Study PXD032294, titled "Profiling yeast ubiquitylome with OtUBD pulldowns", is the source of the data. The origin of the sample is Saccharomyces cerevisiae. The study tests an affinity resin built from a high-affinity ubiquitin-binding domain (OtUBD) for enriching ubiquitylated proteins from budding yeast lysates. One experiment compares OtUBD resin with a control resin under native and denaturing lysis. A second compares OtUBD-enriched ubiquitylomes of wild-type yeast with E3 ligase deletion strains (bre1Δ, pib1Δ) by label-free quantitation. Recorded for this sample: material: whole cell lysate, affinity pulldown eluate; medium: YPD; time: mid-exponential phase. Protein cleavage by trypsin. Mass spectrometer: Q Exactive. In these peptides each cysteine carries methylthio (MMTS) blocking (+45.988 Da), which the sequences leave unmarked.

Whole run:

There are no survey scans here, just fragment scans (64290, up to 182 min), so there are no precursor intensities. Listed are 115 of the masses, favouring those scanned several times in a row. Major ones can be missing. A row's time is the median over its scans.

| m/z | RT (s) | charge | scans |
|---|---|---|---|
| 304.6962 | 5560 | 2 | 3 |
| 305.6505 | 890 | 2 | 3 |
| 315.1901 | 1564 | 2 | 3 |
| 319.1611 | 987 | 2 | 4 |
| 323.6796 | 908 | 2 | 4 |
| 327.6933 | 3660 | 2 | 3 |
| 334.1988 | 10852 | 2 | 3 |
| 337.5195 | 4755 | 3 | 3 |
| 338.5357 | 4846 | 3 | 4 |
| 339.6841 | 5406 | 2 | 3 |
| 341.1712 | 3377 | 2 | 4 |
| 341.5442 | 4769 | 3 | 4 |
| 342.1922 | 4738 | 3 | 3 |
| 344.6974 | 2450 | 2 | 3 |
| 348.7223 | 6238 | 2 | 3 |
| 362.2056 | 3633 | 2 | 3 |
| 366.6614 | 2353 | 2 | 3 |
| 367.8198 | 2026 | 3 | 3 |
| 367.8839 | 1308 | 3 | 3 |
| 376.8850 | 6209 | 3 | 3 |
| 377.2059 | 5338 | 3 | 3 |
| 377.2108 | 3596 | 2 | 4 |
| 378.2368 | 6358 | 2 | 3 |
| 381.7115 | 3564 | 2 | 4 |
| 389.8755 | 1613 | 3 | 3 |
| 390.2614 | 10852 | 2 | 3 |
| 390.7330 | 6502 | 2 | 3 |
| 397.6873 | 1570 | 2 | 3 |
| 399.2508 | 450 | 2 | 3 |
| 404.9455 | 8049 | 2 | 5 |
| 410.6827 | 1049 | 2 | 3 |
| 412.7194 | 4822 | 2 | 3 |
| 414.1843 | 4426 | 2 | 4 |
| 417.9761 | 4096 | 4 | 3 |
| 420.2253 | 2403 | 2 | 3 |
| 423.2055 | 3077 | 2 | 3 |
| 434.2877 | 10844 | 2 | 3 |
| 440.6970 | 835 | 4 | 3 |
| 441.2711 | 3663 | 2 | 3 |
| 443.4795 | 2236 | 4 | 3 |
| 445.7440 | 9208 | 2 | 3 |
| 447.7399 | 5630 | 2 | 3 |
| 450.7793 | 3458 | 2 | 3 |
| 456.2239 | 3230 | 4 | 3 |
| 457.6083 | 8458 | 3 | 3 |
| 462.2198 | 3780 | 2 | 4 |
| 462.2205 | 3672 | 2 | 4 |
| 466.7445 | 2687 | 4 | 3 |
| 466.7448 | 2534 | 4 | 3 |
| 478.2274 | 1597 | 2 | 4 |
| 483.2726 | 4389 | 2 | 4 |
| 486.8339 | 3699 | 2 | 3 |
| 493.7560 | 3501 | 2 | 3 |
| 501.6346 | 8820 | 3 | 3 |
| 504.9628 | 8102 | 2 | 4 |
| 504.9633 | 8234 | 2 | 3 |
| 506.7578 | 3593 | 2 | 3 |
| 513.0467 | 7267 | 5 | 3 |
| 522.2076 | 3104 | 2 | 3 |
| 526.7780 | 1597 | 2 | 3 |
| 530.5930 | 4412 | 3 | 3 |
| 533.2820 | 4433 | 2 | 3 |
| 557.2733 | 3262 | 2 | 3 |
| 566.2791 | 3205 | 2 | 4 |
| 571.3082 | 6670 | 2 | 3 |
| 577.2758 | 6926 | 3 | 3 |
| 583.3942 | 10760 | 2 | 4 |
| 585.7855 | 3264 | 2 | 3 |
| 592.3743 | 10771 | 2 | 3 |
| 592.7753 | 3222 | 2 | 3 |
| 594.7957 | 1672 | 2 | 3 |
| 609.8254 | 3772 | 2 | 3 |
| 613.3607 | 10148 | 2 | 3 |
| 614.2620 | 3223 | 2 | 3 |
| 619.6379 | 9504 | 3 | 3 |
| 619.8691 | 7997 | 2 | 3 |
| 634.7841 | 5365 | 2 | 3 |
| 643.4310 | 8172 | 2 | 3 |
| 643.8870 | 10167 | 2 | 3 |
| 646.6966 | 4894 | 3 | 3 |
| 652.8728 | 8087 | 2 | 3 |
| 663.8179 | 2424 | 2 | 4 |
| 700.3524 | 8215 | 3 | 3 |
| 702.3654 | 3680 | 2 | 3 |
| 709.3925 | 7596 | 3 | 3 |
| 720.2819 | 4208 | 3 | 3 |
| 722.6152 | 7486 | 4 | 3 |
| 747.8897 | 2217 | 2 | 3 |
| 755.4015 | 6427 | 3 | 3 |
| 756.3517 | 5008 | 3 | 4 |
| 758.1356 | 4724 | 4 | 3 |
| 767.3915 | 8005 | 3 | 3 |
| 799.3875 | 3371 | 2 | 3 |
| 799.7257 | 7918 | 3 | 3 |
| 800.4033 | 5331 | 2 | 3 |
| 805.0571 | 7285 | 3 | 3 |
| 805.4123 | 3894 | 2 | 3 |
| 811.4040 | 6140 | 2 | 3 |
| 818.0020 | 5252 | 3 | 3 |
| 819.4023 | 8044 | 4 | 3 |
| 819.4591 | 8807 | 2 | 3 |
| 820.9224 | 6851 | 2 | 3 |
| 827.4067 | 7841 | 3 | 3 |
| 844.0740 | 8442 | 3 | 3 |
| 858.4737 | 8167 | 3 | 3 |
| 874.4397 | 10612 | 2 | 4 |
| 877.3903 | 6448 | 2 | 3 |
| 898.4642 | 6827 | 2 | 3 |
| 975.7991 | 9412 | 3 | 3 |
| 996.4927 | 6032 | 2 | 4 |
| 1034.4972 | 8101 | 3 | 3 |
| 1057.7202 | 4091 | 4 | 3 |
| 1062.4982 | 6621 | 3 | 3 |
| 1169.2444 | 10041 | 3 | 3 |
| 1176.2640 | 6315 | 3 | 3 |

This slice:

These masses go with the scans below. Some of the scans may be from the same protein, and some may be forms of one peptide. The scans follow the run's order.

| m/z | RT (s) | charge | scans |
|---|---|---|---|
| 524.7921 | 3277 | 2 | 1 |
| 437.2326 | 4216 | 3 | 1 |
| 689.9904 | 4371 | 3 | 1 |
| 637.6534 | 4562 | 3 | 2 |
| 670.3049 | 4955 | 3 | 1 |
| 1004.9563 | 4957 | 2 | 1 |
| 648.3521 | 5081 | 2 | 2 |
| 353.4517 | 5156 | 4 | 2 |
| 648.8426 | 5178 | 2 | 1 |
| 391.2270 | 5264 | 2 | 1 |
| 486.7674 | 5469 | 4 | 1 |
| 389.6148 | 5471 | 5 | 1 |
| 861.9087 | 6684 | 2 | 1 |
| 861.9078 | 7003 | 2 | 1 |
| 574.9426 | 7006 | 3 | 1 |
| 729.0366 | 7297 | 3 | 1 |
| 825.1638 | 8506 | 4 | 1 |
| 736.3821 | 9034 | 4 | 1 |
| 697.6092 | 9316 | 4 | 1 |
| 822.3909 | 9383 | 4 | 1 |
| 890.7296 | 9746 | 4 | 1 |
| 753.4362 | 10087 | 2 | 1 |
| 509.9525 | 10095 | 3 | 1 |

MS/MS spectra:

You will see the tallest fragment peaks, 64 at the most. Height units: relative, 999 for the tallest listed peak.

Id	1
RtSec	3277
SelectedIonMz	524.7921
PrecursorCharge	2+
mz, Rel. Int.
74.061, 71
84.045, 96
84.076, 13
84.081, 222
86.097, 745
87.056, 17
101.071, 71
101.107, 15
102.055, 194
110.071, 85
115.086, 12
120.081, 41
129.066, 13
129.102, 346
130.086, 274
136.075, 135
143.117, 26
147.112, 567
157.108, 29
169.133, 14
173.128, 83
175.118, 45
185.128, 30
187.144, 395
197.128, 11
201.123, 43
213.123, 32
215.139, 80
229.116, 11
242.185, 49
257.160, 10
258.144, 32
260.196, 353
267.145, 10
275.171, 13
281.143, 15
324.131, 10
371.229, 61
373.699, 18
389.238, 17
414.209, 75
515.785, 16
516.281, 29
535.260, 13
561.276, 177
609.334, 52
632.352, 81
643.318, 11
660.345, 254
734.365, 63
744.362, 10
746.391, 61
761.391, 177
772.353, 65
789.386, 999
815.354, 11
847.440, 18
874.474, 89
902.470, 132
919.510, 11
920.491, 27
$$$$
Best candidate: RQEFVEIK
Certainty: very strong, 99%
Not ruled out: n/a
Assigned peaks: 789.39 b6, 86.10 imm L/I, 147.11 y1, 260.20 y2, 129.10 y1-H2O, 130.09 y1-NH3, 660.35 b5, 84.08 imm K-NH3, 102.06 imm E, 561.28 b4, 761.39 a6, 902.47 b7, 84.05 imm E-H2O, 874.47 a7, 632.35 a5, 414.21 b3, 101.07 imm Q, 772.35 b6-NH3, 371.23 y3-H2O, 242.19 y2-H2O, 201.12 internal VE-CO, 120.08 imm F, 516.28 p-NH3(2+), 389.24 y3, 515.79 p-H2O(2+), 281.14 b4(2+), 101.11 imm K, 643.32 b5-NH3, 229.12 internal VE

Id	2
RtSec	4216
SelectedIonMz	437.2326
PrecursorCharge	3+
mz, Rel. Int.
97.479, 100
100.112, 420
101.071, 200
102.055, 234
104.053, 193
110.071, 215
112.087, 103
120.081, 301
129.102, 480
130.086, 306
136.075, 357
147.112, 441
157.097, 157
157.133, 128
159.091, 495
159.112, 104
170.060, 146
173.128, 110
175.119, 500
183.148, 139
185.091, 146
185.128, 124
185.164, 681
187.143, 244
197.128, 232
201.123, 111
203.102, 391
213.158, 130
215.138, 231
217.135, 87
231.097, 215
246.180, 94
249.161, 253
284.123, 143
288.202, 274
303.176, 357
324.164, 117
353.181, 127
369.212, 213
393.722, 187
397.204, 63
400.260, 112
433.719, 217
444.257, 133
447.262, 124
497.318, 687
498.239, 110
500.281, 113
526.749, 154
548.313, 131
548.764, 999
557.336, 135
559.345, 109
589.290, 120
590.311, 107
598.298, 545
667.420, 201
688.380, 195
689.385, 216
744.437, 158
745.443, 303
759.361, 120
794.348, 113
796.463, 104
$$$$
Best candidate: TEWPEGIPPKR
Certainty: strong, 90%
Not ruled out: n/a
Assigned peaks: 497.32 y4, 175.12 y1, 159.09 imm W, 203.10 a2, 249.16 y4(2+), 102.06 imm E, 231.10 b2, 667.42 y6, 284.12 internal PEG, 447.26 y8(2+), 400.26 y3, 796.46 y7, 112.09 imm R-NH3, 397.20 internal PEGI

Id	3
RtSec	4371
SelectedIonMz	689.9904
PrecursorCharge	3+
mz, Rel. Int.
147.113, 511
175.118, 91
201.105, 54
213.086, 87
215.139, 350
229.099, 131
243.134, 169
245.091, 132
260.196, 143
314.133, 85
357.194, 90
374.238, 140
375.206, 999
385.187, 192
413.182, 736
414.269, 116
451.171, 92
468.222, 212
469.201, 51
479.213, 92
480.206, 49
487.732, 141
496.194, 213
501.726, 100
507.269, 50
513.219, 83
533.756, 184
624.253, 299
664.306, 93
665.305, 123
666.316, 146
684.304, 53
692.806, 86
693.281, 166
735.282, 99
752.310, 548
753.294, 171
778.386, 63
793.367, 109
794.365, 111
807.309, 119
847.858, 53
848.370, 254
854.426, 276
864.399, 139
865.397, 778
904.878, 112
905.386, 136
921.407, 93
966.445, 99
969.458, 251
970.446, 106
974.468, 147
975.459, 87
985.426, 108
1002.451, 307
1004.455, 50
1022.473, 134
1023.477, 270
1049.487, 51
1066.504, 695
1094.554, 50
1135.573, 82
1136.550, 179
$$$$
Best candidate: FN[-17.0265]NHQQLHPDTSYENIK
Certainty: weak, 45%
Not ruled out: FNNHQ[-17.0265]QLHPDTSYENIK, very weak, 15%; FNN[-17.0265]HQQLHPDTSYENIK, very weak, 15%
Assigned peaks for the leading candidate: 865.40 b7, 1066.50 y9, 752.31 b6, 147.11 y1, 1002.45 b8, 624.25 b5, 854.43 y7, 848.37 b7-NH3, 969.46 y8, 496.19 b4, 533.76 y9(2+), 260.20 y2, 374.24 y3, 905.39 b15(2+) iso1, 245.09 b2, 904.88 b15(2+), 985.43 b8-NH3, 501.73 b8(2+), 735.28 b6-NH3, 213.09 internal PD, 692.81 b12-H2O(2+), 314.13 internal PDT, 847.86 b14(2+), 684.30 p-NH3(3+), 1049.49 y9-NH3, 507.27 internal HQQL

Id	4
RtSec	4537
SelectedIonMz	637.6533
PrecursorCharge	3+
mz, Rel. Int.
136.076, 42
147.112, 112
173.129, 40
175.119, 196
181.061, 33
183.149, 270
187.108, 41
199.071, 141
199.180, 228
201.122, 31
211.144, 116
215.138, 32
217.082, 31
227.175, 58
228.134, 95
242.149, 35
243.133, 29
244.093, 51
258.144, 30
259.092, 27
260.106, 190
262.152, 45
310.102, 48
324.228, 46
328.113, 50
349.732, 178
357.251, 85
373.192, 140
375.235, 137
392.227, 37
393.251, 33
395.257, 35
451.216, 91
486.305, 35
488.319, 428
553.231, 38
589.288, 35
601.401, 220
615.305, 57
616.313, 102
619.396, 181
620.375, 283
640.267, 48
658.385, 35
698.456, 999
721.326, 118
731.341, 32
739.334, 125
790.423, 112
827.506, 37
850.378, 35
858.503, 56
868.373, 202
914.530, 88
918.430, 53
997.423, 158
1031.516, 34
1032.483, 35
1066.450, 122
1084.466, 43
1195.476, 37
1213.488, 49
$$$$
Best candidate: TQAHN[+0.9840]SVEESEPIIISR
Certainty: moderate, 80%
Not ruled out: TQ[+0.9840]AHNSVEESEPIIISR, very weak, 15%
Assigned peaks for the leading candidate: 698.46 y6, 488.32 y4, 183.15 internal PI-CO, 199.18 internal II-CO, 601.40 y5, 868.37 b8, 175.12 y1, 349.73 y6(2+), 997.42 b9, 199.07 internal ES-H2O, 375.24 y3, 739.33 b7, 1066.45 b10-H2O, 721.33 b7-H2O, 211.14 internal PI, 914.53 y8, 227.18 internal II, 1213.49 b11, 640.27 b6, 324.23 internal PII, 262.15 y2, 1084.47 b10, 187.11 internal SV, 173.13 internal IS-CO, 553.23 b5, 1195.48 b11-H2O, 827.51 y7, 850.38 b8-H2O, 217.08 internal ES, 201.12 internal IS, 259.09 internal EE

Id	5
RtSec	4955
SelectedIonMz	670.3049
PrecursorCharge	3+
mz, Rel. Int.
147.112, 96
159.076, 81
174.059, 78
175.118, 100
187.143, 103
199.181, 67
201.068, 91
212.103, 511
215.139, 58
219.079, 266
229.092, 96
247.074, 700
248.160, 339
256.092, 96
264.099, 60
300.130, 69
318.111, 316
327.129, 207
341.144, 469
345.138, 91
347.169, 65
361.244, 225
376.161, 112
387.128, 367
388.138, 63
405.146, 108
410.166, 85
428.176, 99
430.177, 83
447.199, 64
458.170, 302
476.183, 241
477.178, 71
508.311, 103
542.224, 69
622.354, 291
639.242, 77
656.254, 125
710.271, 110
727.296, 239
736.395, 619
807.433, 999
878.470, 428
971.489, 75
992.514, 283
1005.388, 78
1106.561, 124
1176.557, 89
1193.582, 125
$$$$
Best candidate: MDASAPNESNNAANNFLTK
Certainty: very strong, 99%
Not ruled out: n/a
Assigned peaks: 807.43 y7, 247.07 b2, 736.40 y6, 212.10 internal PN, 341.14 internal PNE, 878.47 y8, 387.13 b4-H2O, 248.16 y2, 318.11 b3, 458.17 b5-H2O, 622.35 y5, 992.51 y9, 219.08 a2, 476.18 b5, 361.24 y3, 1193.58 y11, 1106.56 y10, 376.16 internal NNF, 405.15 b4, 508.31 y4, 187.14 internal LT-CO, 428.18 internal PNES, 147.11 y1, 229.09 internal NN, 345.14 internal DASA, 1176.56 y11-NH3, 159.08 internal AS, 300.13 internal NNA, 447.20 internal ANNF, 215.14 internal LT

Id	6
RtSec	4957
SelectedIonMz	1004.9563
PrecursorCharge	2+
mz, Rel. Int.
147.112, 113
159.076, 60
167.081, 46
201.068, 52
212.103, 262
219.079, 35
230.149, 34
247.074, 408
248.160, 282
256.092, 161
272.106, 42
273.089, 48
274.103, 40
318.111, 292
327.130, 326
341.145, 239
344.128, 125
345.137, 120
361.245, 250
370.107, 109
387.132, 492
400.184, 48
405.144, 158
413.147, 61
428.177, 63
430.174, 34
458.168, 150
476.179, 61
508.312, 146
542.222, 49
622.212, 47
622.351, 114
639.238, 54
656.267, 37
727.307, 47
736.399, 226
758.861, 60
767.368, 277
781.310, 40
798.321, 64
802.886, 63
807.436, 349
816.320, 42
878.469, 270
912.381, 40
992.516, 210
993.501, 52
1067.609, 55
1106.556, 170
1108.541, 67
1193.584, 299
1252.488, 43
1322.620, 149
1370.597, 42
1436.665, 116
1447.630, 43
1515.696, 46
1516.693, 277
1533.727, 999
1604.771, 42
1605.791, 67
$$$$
The same neutral mass as scan 5, in a different charge state and at about the same time. The peaks in common include that scan's y4, y5, y6, y7, y8, y9, y10 and y11.
Best candidate: MDASAPNESNNAANNFLTK
Certainty: very strong, 99%
Not ruled out: n/a
Assigned peaks: 1533.73 y14, 387.13 b4-H2O, 247.07 b2, 807.44 y7, 1193.58 y11, 318.11 b3, 248.16 y2, 767.37 y14(2+), 1516.69 y14-NH3, 878.47 y8, 212.10 internal PN, 361.25 y3, 341.15 internal PNE, 736.40 y6, 992.52 y9, 1106.56 y10, 256.09 internal DAS-H2O, 405.14 b4, 458.17 b5-H2O, 1322.62 y12, 508.31 y4, 345.14 internal DASA, 1436.67 y13, 622.35 y5, 147.11 y1, 428.18 internal PNES, 802.89 y15(2+), 476.18 b5, 159.08 internal AS, 758.86 y14-NH3(2+), 542.22 internal PNESN, 816.32 b8, 1604.77 y15, 274.10 internal DAS, 656.27 internal PNESNN, 219.08 a2, 230.15 y2-H2O

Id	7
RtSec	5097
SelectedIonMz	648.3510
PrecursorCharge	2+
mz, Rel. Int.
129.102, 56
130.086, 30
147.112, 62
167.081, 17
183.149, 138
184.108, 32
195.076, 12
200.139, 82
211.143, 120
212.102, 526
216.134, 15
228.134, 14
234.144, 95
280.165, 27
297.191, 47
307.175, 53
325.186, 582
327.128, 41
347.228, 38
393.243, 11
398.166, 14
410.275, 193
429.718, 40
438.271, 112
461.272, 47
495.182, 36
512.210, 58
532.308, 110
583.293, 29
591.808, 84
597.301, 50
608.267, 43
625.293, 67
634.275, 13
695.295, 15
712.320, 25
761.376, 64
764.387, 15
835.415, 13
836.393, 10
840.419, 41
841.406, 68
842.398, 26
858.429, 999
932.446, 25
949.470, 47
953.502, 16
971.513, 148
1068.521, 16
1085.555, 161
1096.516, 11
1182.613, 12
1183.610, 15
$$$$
Best candidate: LPNLPNDANLSK
Certainty: very strong, 99%
Not ruled out: n/a
Assigned peaks: 858.43 y8, 325.19 b3, 212.10 internal PN, 410.28 a4, 1085.56 y10, 971.51 y9, 183.15 a2, 211.14 b2, 438.27 b4, 532.31 y5, 234.14 y2, 591.81 y11(2+), 200.14 internal NL-CO, 841.41 y8-NH3, 625.29 internal PNDANL, 761.38 y7, 147.11 y1, 512.21 internal PNDAN, 129.10 y1-H2O, 307.18 b3-H2O, 461.27 y4, 297.19 a3, 949.47 b9, 327.13 internal PND, 840.42 y8-H2O, 429.72 y8(2+), 347.23 y3, 184.11 internal PN-CO, 130.09 y1-NH3, 583.29 y11-NH3(2+), 932.45 b9-NH3, 953.50 y9-H2O, 1068.52 y10-NH3, 764.39 b7, 1183.61 y11 iso1, 216.13 y2-H2O, 228.13 internal NL, 398.17 internal PNDA, 1182.61 y11

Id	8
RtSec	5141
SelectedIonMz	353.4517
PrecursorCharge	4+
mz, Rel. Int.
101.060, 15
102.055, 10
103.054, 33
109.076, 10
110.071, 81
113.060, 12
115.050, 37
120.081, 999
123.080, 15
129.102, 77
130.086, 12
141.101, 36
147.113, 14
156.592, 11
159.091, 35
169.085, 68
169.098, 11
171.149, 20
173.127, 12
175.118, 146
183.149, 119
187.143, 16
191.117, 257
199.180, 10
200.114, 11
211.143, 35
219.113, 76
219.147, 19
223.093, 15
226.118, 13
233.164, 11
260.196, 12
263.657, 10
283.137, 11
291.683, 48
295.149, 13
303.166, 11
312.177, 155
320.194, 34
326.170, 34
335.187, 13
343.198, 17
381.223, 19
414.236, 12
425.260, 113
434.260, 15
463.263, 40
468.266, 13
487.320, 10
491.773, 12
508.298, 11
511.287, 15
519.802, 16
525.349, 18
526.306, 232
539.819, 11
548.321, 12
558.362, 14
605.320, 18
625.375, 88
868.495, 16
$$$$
Best candidate: FAPLDK[+114.0429]VTLHR
Certainty: strong, 90%
Not ruled out: n/a
Assigned peaks: 120.08 imm F, 191.12 a2, 526.31 y4, 312.18 y2, 175.12 y1, 183.15 internal PL-CO, 425.26 y3, 625.38 y5, 110.07 imm H, 219.11 b2, 141.10 internal AP-CO, 211.14 internal PL, 326.17 internal PLD, 434.26 y6(2+), 295.15 y2-NH3, 491.77 y7(2+), 548.32 y8(2+), 169.10 internal AP, 508.30 y4-H2O, 156.59 y2(2+), 263.66 y4(2+)

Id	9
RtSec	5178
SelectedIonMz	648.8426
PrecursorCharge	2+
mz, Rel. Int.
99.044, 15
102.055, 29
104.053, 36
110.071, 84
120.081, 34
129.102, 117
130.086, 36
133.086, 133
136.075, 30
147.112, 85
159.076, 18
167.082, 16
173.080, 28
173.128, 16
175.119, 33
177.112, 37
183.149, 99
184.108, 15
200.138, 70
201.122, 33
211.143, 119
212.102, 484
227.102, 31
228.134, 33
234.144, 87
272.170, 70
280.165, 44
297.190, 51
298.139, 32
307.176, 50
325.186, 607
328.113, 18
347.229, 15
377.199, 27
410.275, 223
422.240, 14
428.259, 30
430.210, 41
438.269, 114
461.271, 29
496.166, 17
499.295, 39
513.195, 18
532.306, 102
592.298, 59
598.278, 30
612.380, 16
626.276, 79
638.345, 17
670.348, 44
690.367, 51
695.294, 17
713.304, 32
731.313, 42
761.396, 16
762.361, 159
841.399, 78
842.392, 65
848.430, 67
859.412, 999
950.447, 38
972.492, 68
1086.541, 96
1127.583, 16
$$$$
Relative to scan 7, the neutral mass is about 0.98 Da heavier. Shared peaks include scan 7's b2, b3, b4, y1, y2, y3, y4 and y5. Moved by the same mass, divided by the ion's charge: scan 7's b9 to 950.45, y7 to 762.36, y8 to 859.41, y8(2+) to 430.21, y9 to 972.49.
Best candidate: LPNLPN[+0.9840]DANLSK
Certainty: strong, 95%
Not ruled out: n/a
Assigned peaks: 859.41 y8, 325.19 b3, 212.10 internal PN, 410.28 a4, 762.36 y7, 211.14 b2, 129.10 y1-H2O, 438.27 b4, 532.31 y5, 183.15 a2, 1086.54 y10, 234.14 y2, 147.11 y1, 626.28 internal PN[+0.9840]DANL, 841.40 y8-H2O, 200.14 internal NL-CO, 972.49 y9, 842.39 y8-NH3, 592.30 y11(2+), 297.19 a3, 307.18 b3-H2O, 430.21 y8(2+), 950.45 b9, 130.09 y1-NH3, 228.13 internal NL, 201.12 internal LS, 461.27 y4, 328.11 internal PN[+0.9840]D, 513.20 internal PN[+0.9840]DAN, 173.13 internal LS-CO, 184.11 internal PN-CO, 347.23 y3, 422.24 internal PNLP

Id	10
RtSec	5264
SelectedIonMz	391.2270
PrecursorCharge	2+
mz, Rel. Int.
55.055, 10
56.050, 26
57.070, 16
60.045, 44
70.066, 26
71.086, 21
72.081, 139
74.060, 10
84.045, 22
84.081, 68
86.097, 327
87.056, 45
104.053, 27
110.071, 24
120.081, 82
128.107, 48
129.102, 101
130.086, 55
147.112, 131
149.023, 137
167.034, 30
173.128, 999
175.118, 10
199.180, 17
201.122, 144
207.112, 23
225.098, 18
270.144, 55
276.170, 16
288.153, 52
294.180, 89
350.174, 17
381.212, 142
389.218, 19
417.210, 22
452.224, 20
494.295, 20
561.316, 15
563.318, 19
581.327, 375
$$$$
Best candidate: SISLSFK
Certainty: very strong, 99%
Not ruled out: n/a
Assigned peaks: 173.13 a2, 581.33 y5, 86.10 imm L/I, 201.12 b2, 381.21 y3, 147.11 y1, 129.10 y1-H2O, 294.18 y2, 120.08 imm F, 84.08 imm K-NH3, 270.14 b3-H2O, 130.09 y1-NH3, 288.15 b3, 60.05 a1, 494.30 y4, 563.32 y5-H2O, 276.17 y2-H2O

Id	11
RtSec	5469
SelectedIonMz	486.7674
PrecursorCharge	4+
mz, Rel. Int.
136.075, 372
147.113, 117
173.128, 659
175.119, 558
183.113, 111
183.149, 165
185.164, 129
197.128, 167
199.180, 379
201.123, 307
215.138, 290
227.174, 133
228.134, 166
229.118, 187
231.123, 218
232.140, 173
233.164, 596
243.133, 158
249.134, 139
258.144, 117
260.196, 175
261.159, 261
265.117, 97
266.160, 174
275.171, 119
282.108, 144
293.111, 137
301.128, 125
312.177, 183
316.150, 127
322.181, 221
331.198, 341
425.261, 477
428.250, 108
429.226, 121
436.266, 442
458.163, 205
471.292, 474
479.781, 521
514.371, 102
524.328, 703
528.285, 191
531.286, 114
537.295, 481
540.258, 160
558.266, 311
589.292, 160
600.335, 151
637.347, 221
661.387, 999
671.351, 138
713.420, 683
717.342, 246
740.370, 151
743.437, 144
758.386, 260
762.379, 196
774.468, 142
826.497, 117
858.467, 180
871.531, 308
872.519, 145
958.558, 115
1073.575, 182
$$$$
Best candidate: KHYEISIDSPIHVLHR
Certainty: very strong, 99%
Not ruled out: n/a
Assigned peaks: 661.39 y5, 524.33 y4, 173.13 internal IS-CO, 175.12 y1, 479.78 y8(2+), 537.30 y9(2+), 425.26 y3, 436.27 y7(2+), 136.08 imm Y, 331.20 y5(2+), 558.27 b4, 871.53 y7, 201.12 internal IS, 215.14 internal EI-CO, 758.39 b6, 637.35 y11(2+), 528.29 y9-H2O(2+), 229.12 internal ID, 312.18 y2, 1073.58 y9, 266.16 b2, 540.26 b4-H2O, 243.13 internal EI, 740.37 b6-H2O, 774.47 y6, 249.13 b2-NH3, 671.35 b5, 293.11 internal YE, 316.15 internal SID, 301.13 internal HY, 429.23 b3, 958.56 y8, 183.11 internal IS-H2O, 265.12 internal YE-CO

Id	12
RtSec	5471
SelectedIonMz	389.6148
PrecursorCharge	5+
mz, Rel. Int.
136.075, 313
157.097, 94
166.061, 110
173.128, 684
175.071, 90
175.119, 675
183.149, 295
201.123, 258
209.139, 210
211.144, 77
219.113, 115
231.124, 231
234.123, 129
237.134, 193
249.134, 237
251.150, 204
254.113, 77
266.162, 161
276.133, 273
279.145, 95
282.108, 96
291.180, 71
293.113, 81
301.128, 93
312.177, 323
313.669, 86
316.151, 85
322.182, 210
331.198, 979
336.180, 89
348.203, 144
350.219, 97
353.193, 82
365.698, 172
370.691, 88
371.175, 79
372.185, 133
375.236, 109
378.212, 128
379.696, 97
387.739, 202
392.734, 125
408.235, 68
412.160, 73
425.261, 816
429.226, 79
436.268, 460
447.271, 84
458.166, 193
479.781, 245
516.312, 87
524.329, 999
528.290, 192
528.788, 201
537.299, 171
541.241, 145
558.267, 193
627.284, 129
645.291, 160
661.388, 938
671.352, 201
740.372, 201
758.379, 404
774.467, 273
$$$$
The same neutral mass as scan 11, at another charge and at about the same time. Shared peaks include that scan's y3, y4, y5, y5(2+), y6, y7(2+), y8(2+) and y9(2+).
Best candidate: KHYEISIDSPIHVLHR
Certainty: very strong, 99%
Not ruled out: n/a
Assigned peaks: 524.33 y4, 331.20 y5(2+), 661.39 y5, 425.26 y3, 173.13 internal IS-CO, 175.12 y1, 436.27 y7(2+), 758.38 b6, 312.18 y2, 136.08 imm Y, 183.15 internal PI-CO, 774.47 y6, 201.12 internal IS, 479.78 y8(2+), 249.13 b2-NH3, 209.14 internal HV-CO, 251.15 internal IH, 387.74 y6(2+), 528.79 y9-NH3(2+), 671.35 b5, 740.37 b6-H2O, 237.13 internal HV, 558.27 b4, 528.29 y9-H2O(2+), 537.30 y9(2+), 266.16 b2, 541.24 b4-NH3, 348.20 internal PIH, 350.22 internal IHV, 379.70 b6(2+), 301.13 internal HY, 336.18 b5(2+), 370.69 b6-H2O(2+), 316.15 internal SID, 447.27 internal PIHV, 293.11 internal YE, 429.23 b3, 371.18 b6-NH3(2+), 211.14 internal PI, 291.18 y7(3+), 408.24 y3-NH3

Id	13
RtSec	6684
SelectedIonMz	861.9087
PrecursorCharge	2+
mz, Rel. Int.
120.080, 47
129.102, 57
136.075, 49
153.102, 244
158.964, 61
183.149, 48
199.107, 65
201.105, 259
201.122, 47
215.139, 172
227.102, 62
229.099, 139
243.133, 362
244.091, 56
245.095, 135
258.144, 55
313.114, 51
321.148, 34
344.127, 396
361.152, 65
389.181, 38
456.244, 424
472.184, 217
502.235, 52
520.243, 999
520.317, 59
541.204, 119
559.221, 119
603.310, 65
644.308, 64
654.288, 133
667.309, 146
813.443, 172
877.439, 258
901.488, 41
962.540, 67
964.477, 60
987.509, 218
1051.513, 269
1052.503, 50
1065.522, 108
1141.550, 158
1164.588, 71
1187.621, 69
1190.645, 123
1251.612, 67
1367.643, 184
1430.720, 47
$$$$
Best candidate: PMDQSISSPLFPM[+15.9949]EK
Certainty: very strong, 99%
Not ruled out: n/a
Assigned peaks: 520.24 y4, 456.24 y4-CH4SO, 344.13 b3, 1051.51 y9, 201.11 a2, 877.44 y7, 987.51 y9-CH4SO, 472.18 b4, 813.44 y7-CH4SO, 667.31 y5, 229.10 b2, 245.10 internal PM[+15.9949], 654.29 b6-H2O, 559.22 b5, 541.20 b5-H2O, 1164.59 y10, 1187.62 y11-CH4SO, 1251.61 y11, 603.31 y5-CH4SO, 964.48 y8, 129.10 y1-H2O, 244.09 internal DQ, 258.14 y2-H2O, 502.24 y4-H2O, 120.08 imm F, 1430.72 y13-CH4SO, 201.12 internal SI

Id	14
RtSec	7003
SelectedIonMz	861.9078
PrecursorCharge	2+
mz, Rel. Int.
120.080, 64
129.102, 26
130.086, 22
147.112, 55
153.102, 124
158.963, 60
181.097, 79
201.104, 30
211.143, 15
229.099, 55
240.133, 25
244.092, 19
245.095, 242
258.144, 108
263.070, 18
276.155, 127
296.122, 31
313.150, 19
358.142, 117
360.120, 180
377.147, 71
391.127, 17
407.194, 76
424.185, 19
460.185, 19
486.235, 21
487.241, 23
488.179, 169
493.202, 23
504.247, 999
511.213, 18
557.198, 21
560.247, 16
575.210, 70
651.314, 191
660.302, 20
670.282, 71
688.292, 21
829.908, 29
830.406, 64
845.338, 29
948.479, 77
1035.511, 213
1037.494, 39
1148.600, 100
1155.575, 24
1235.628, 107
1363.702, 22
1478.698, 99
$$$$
Best candidate: PM[+15.9949]DQSISSPLFPMEK
Certainty: very strong, 99%
Not ruled out: n/a
Assigned peaks: 504.25 y4, 245.10 b2, 1035.51 y9, 651.31 y5, 360.12 b3, 488.18 b4, 276.16 y2, 358.14 internal PME, 258.14 y2-H2O, 1235.63 y11, 1148.60 y10, 181.10 b2-CH4SO, 948.48 y8, 407.19 y3, 670.28 b6-H2O, 575.21 b5, 120.08 imm F, 147.11 y1, 229.10 internal PM, 296.12 b3-CH4SO, 201.10 internal PM-CO, 829.91 p-CH4SO(2+), 845.34 b8-NH3, 129.10 y1-H2O, 130.09 y1-NH3, 688.29 b6, 557.20 b5-H2O, 486.24 y4-H2O, 660.30 a6, 244.09 internal DQ, 460.19 a4, 263.07 internal M[+15.9949]D, 511.21 b5-CH4SO, 391.13 internal M[+15.9949]DQ, 211.14 internal PL

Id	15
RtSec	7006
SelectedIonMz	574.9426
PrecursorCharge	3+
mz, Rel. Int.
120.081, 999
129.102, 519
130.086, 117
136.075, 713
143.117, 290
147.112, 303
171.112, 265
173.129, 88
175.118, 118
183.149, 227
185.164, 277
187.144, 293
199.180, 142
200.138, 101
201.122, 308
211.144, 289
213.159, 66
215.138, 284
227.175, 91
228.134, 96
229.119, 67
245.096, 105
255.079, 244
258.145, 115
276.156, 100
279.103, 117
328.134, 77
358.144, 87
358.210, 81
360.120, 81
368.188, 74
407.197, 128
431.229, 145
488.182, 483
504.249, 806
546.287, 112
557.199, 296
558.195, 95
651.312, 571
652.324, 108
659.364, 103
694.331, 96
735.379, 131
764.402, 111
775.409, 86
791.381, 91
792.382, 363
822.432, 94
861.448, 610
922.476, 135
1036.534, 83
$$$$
Same neutral mass as scan 14, in a different charge state and at about the same time. The peaks in common include scan 14's b2, b3, b4, y1, y2, y3, y4 and y5.
Best candidate: PM[+15.9949]DQSISSPLFPMEK
Certainty: very strong, 99%
Not ruled out: n/a
Assigned peaks: 120.08 imm F, 504.25 y4, 861.45 y7, 651.31 y5, 129.10 y1-H2O, 488.18 b4, 201.12 internal SI, 147.11 y1, 557.20 b5-H2O, 211.14 internal PL, 183.15 internal PL-CO, 431.23 y7(2+), 407.20 y3, 130.09 y1-NH3, 258.15 y2-H2O, 764.40 y6, 245.10 b2, 276.16 y2, 558.20 b5-NH3, 173.13 internal SI-CO, 358.14 internal PME, 358.21 internal PLF, 360.12 b3

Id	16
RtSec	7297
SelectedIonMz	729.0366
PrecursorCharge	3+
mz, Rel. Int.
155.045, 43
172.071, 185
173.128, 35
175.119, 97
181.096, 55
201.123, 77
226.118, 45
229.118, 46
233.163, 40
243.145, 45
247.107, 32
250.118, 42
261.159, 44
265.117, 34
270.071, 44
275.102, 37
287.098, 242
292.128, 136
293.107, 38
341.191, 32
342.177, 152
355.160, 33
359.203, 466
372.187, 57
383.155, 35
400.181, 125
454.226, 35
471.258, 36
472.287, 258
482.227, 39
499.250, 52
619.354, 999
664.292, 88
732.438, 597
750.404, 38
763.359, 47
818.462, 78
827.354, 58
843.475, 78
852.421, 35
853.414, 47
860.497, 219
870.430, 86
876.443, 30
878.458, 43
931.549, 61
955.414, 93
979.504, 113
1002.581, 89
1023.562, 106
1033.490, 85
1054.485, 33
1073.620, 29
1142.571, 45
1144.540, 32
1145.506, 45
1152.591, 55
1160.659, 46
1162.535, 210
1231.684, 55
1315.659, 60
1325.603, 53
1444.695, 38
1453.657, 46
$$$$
Best candidate: NGDLVNKEYEYQIFIPSR
Certainty: very strong, 99%
Not ruled out: n/a
Assigned peaks: 619.35 y5, 732.44 y6, 359.20 y3, 472.29 y4, 287.10 b3, 860.50 y7, 1162.54 b10, 172.07 b2, 342.18 y3-NH3, 292.13 internal YQ, 400.18 b4, 1023.56 y8, 175.12 y1, 870.43 b8, 1033.49 b9, 843.48 y7-NH3, 201.12 internal DL-CO, 1315.66 y10, 372.19 a4, 1152.59 y9, 1325.60 b11, 499.25 b5, 229.12 internal DL, 1453.66 b12, 1145.51 b10-NH3, 243.15 internal NK, 261.16 internal IF, 270.07 b3-NH3, 155.05 b2-NH3, 233.16 internal IF-CO, 482.23 b5-NH3, 1444.70 y11, 471.26 a5, 852.42 b8-H2O, 383.16 b4-NH3, 341.19 y3-H2O

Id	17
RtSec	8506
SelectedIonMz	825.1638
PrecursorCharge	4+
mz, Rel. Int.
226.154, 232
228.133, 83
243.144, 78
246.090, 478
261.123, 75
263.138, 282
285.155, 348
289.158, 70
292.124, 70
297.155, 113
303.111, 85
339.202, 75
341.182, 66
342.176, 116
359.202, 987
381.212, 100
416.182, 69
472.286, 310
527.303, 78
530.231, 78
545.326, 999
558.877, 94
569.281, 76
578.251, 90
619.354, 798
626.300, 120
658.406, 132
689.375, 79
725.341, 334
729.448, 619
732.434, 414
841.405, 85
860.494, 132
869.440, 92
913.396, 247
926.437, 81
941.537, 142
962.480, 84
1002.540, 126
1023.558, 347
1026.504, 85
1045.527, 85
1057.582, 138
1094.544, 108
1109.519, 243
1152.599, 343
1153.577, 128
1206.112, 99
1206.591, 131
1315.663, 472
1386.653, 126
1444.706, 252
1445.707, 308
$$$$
Best candidate: NMGNLLQDPKN[+0.9840]GDLVNKEYEYQIFIPSR as its M+1 isotope
Certainty: moderate, 75%
Not ruled out: NMGNLLQDPKNGDLVN[+0.9840]KEYEYQIFIPSR as its M+1 isotope, very weak, 10%
Assigned peaks for the leading candidate: 359.20 y3, 619.35 y5, 246.09 b2, 1315.66 y10, 732.43 y6, 285.16 internal GNL, 1023.56 y8, 1152.60 y9, 472.29 y4, 1445.71 y11 iso1, 1444.71 y11, 226.15 internal PK, 860.49 y7, 626.30 b6-NH3, 342.18 y3-NH3, 1206.11 y20(2+), 303.11 b3, 228.13 y4-NH3(2+), 243.14 internal NK, 341.18 internal DPK

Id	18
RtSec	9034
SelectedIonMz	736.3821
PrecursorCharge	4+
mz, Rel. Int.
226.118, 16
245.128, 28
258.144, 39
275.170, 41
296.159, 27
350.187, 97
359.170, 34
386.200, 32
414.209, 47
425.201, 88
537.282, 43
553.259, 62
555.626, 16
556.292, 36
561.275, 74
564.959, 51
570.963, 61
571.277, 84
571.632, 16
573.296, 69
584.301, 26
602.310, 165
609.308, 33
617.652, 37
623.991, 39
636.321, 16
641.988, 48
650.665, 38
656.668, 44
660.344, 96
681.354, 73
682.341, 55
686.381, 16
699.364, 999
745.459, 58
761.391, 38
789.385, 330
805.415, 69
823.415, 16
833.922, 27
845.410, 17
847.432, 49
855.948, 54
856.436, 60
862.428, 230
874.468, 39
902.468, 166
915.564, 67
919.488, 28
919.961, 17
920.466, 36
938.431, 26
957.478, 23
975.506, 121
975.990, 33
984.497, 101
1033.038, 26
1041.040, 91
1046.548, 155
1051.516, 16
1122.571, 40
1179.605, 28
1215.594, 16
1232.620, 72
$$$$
Relative to scan 1, this peptide measures about 1893.93 Da heavier. Recurring here: scan 1's b3, b4, b5, b6 and b7.
Best candidate: RQEFVEIKDIVDHTWALYPPTEQK
Certainty: very strong, 99%
Not ruled out: n/a
Assigned peaks: 699.36 y6, 789.39 b6, 862.43 y7, 902.47 b7, 602.31 y5, 1046.55 y9, 975.51 y8, 984.50 b16(2+), 350.19 y6(2+), 660.34 b5, 1041.04 b17(2+), 425.20 internal PPTE, 561.28 b4, 681.35 y6-H2O, 1232.62 y10, 573.30 b9(2+), 805.42 b13(2+), 553.26 internal PPTEQ, 570.96 b14(3+), 682.34 y6-NH3, 855.95 b14(2+), 847.43 b14-NH3(2+), 414.21 b3, 656.67 b16(3+), 537.28 b13(3+), 275.17 y2, 1122.57 b18(2+), 874.47 a7, 258.14 y2-NH3, 761.39 a6, 359.17 internal TWA, 975.99 b16-NH3(2+), 386.20 y3-H2O, 296.16 internal PPT, 584.30 y5-H2O, 1215.59 y10-NH3

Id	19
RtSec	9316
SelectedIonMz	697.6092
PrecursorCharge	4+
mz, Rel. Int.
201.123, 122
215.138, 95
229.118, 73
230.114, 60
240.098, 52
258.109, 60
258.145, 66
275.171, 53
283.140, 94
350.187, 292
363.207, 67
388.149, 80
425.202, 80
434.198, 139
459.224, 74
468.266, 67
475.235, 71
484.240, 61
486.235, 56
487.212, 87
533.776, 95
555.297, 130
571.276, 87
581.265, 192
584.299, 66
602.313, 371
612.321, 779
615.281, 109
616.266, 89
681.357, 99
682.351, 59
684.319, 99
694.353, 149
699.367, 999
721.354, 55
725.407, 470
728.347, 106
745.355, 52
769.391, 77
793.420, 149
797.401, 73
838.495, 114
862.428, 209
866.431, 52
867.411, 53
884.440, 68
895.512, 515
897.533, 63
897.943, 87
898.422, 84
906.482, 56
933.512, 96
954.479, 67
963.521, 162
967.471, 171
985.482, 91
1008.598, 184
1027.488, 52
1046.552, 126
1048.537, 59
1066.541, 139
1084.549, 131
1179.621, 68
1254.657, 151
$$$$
Best candidate: QEFVEIKDIVDHTWALYPPTEQK as its M+1 isotope
Certainty: strong, 90%
Not ruled out: n/a
Assigned peaks: 699.37 y6, 602.31 y5, 350.19 y6(2+), 862.43 y7, 1046.55 y9, 615.28 b5-H2O, 681.36 y6-H2O, 616.27 b5-NH3, 897.94 b15-NH3(2+), 425.20 internal PPTE, 388.15 b3-NH3, 459.22 internal YPPT, 954.48 b16-NH3(2+), 584.30 y5-H2O, 258.15 y2-NH3, 230.11 a2, 258.11 b2, 486.24 b4-H2O, 275.17 y2, 240.10 b2-H2O

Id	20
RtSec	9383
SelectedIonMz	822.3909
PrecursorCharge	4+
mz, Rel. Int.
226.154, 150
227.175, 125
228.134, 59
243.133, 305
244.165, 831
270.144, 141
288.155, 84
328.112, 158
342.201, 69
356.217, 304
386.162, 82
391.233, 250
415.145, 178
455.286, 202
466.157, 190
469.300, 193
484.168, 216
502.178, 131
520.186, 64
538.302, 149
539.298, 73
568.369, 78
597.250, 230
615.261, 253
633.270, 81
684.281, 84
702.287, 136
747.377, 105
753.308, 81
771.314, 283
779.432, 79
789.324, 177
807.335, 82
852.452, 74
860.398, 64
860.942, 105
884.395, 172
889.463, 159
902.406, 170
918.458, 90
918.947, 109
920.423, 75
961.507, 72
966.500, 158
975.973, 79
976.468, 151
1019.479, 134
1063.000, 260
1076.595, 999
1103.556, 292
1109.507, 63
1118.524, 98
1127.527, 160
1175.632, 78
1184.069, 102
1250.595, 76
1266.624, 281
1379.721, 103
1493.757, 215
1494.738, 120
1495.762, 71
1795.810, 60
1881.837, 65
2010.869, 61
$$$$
Best candidate: ETDSSISSILESSDDNINLYHNSNIFFPK
Certainty: very strong, 99%
Not ruled out: n/a
Assigned peaks: 244.17 y2, 243.13 internal LE, 356.22 internal ILE, 1103.56 y9, 1266.62 y10, 1063.00 y18(2+), 615.26 b6-H2O, 391.23 y3, 1493.76 y12, 415.15 b4-H2O, 789.32 b8-H2O, 902.41 b9-H2O, 1127.53 y19(2+), 966.50 y8, 328.11 b3-H2O, 976.47 y16(2+) iso1, 226.15 y2-H2O, 538.30 y4, 270.14 internal SSI-H2O, 702.29 b7-H2O, 1019.48 y17(2+), 502.18 b5-H2O, 227.18 internal IL, 747.38 y12(2+), 860.94 y14(2+), 1379.72 y11, 1184.07 y20(2+), 1118.52 y19-H2O(2+), 918.46 y15(2+), 288.16 internal SSI, 807.34 b8, 633.27 b6, 975.97 y16(2+), 920.42 b9, 852.45 y7, 520.19 b5, 228.13 internal NI

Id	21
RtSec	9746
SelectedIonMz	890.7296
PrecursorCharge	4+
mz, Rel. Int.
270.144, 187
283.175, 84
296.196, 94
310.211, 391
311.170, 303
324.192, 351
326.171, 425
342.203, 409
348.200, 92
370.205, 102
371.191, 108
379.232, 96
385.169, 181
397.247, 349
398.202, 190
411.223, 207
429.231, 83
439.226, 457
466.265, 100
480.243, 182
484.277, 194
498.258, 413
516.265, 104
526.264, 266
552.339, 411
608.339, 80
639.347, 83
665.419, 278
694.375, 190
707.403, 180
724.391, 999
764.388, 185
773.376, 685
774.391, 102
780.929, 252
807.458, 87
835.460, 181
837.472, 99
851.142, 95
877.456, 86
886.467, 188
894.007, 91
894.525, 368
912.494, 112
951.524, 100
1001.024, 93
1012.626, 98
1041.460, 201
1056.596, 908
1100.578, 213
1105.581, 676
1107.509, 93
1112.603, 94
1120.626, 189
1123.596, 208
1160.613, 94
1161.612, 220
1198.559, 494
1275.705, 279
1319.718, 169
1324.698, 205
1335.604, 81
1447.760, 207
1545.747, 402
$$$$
Best candidate: EVLSSPVLSPNVQPLDILIPHLPS[+79.9663]TSLTRNSR
Certainty: very weak, 25%
Not ruled out: EVLSSPVLSPNVQPLDILIPHLPSTSLTRNS[+79.9663]R, very weak, 20%; EVLSSPVLSPNVQPLDILIPHLPSTS[+79.9663]LTRNSR, very weak, 20%; EVLSSPVLSPNVQPLDILIPHLPSTSLT[+79.9663]RNSR, very weak, 10%
Assigned peaks for the leading candidate: 724.39 y13-H3PO4(2+), 1056.60 y19-H3PO4(2+), 773.38 y13(2+), 1105.58 y19(2+), 1198.56 y10, 439.23 internal PNVQ, 326.17 internal PLD, 498.26 b5-H2O, 552.34 internal PLDIL, 342.20 b3, 1545.75 y13, 310.21 internal PVL, 324.19 b3-H2O, 311.17 internal PNV, 1275.71 y23-H3PO4(2+), 665.42 internal PLDILI, 780.93 y14-H3PO4(2+), 1100.58 y10-H3PO4, 1123.60 b11, 411.22 b4-H2O, 1447.76 b14, 1324.70 y23(2+), 398.20 internal SPNV, 694.38 b7-H2O, 1120.63 y20-H3PO4(2+), 886.47 y15(2+), 764.39 y13-H2O(2+), 912.49 b9, 371.19 internal SSPV, 516.27 b5, 951.52 y17-H3PO4(2+), 837.47 y15-H3PO4(2+), 1160.61 y20-H2O(2+), 348.20 internal IPH, 894.01 y16-H3PO4(2+), 807.46 b8-H2O, 877.46 y15-H2O(2+), 429.23 b4, 608.34 internal PVLSPN

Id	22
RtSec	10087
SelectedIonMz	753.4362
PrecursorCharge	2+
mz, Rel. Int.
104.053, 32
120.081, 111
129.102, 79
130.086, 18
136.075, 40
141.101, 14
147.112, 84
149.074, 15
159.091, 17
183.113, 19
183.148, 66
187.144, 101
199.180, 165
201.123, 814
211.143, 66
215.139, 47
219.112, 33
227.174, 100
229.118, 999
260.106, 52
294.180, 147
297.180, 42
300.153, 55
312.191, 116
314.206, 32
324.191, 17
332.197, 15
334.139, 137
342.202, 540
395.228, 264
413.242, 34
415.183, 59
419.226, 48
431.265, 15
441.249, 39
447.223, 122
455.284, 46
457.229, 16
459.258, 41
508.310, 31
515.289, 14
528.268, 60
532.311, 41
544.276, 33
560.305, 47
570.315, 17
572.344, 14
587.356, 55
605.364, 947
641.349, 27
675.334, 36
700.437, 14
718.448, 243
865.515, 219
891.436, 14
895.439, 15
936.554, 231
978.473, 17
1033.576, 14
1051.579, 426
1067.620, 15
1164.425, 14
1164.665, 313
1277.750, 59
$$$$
Best candidate: DIILDAFLPITFK
Certainty: very strong, 99%
Not ruled out: n/a
Assigned peaks: 229.12 b2, 605.36 y5, 201.12 a2, 342.20 b3, 1051.58 y9, 1164.67 y10, 395.23 y3, 718.45 y6, 936.55 y8, 865.52 y7, 199.18 internal II-CO, 294.18 y2, 334.14 internal DAF, 447.22 internal LDAF, 312.19 internal PIT, 120.08 imm F, 187.14 internal IT-CO, 227.17 internal II, 147.11 y1, 129.10 y1-H2O, 183.15 internal LP-CO, 211.14 internal LP, 1277.75 y11, 300.15 internal LDA, 587.36 y5-H2O, 215.14 internal IT, 455.28 b4, 459.26 internal PITF, 413.24 internal ILDA, 219.11 internal AF, 314.21 a3, 508.31 y4, 641.35 b6, 130.09 y1-NH3, 570.32 b5, 324.19 b3-H2O, 332.20 internal AFL, 700.44 y6-H2O, 1033.58 y9-H2O

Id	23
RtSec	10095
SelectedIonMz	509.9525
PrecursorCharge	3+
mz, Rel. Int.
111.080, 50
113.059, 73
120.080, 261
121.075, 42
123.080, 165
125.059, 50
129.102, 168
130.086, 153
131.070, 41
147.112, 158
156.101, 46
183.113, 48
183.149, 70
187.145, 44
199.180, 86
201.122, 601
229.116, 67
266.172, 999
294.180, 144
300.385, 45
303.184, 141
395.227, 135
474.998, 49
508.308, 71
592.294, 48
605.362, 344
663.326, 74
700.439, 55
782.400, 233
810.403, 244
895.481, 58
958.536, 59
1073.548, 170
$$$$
Relative to scan 22, this peptide measures about 21.98 Da heavier. Shared peaks include scan 22's b2, y1, y2, y3, y4 and y5. Moved by the same mass: that scan's b5 to 592.29, b6 to 663.33, y9 to 1073.55.
Best candidate: DIILDAFLPITFK with a sodium ion in place of a proton (+21.982 Da) (unlocalised)
Certainty: strong, 90%
Not ruled out: n/a
Assigned peaks: 201.12 a2, 605.36 y5, 120.08 imm F, 810.40 b7, 782.40 a7, 1073.55 y9, 129.10 y1-H2O, 147.11 y1, 130.09 y1-NH3, 294.18 y2, 303.18 y5(2+), 395.23 y3, 663.33 b6, 508.31 y4, 229.12 b2, 700.44 y6-H2O, 592.29 b5

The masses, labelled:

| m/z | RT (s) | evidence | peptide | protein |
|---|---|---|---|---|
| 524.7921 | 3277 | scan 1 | RQEFVEIK | ALY2 |
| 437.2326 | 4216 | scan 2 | TEWPEGIPPKR | ALY2 (or a close relative) |
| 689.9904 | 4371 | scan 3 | FN[-17.0265]NHQQLHPDTSYENIK (only a guess) | ALY2, if the peptide is right |
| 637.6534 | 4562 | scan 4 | TQAHN[+0.9840]SVEESEPIIISR (site uncertain) | ALY2 |
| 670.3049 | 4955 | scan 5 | MDASAPNESNNAANNFLTK | ALY2 |
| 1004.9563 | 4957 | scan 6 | MDASAPNESNNAANNFLTK | ALY2 |
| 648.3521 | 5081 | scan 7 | LPNLPNDANLSK | ALY2 |
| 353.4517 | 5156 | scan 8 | FAPLDK[+114.0429]VTLHR | ALY2 (or a close relative) |
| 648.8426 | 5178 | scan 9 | LPNLPN[+0.9840]DANLSK | ALY2 |
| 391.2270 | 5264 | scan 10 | SISLSFK | ALY2 |
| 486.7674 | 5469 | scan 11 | KHYEISIDSPIHVLHR | ALY2 |
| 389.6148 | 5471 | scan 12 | KHYEISIDSPIHVLHR | ALY2 |
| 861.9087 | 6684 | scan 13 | PMDQSISSPLFPM[+15.9949]EK | ALY2 |
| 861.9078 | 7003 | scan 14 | PM[+15.9949]DQSISSPLFPMEK | ALY2 |
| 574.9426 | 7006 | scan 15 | PM[+15.9949]DQSISSPLFPMEK | ALY2 |
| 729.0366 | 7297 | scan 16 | NGDLVNKEYEYQIFIPSR | ALY2 |
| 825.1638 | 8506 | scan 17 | NMGNLLQDPKN[+0.9840]GDLVNKEYEYQIFIPSR as its M+1 isotope (uncertain) | ALY2 |
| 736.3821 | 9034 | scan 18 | RQEFVEIKDIVDHTWALYPPTEQK | ALY2 |
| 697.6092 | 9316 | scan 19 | QEFVEIKDIVDHTWALYPPTEQK as its M+1 isotope | ALY2 |
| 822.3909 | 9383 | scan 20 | ETDSSISSILESSDDNINLYHNSNIFFPK | ALY2 |
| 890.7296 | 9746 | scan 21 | EVLSSPVLSPNVQPLDILIPHLPS[+79.9663]TSLTRNSR (only a guess) | ALY2, if the peptide is right |
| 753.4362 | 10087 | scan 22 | DIILDAFLPITFK | ALY2 |
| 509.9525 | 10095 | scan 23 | DIILDAFLPITFK plus a sodium ion in place of a proton (+21.982 Da), site not determined | ALY2 |

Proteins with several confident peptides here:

- Scans 1, 2, 4, 5, 6, 7, 8, 9, 10, 11, 12, 13, 14, 15, 16, 17, 18, 19, 20, 22 and 23: 15 peptides of Arrestin-related trafficking adapter 3 (ALY2, P47029). These scans cover residues 2-16, 77-83, 88-121, 126-144, 342-358, 374-397, 434-445, 448-475, 512-527 and 549-577 of its 1046 residues. 2 of the peptides could also come from a close relative. Scans 3 and 21 may belong here too.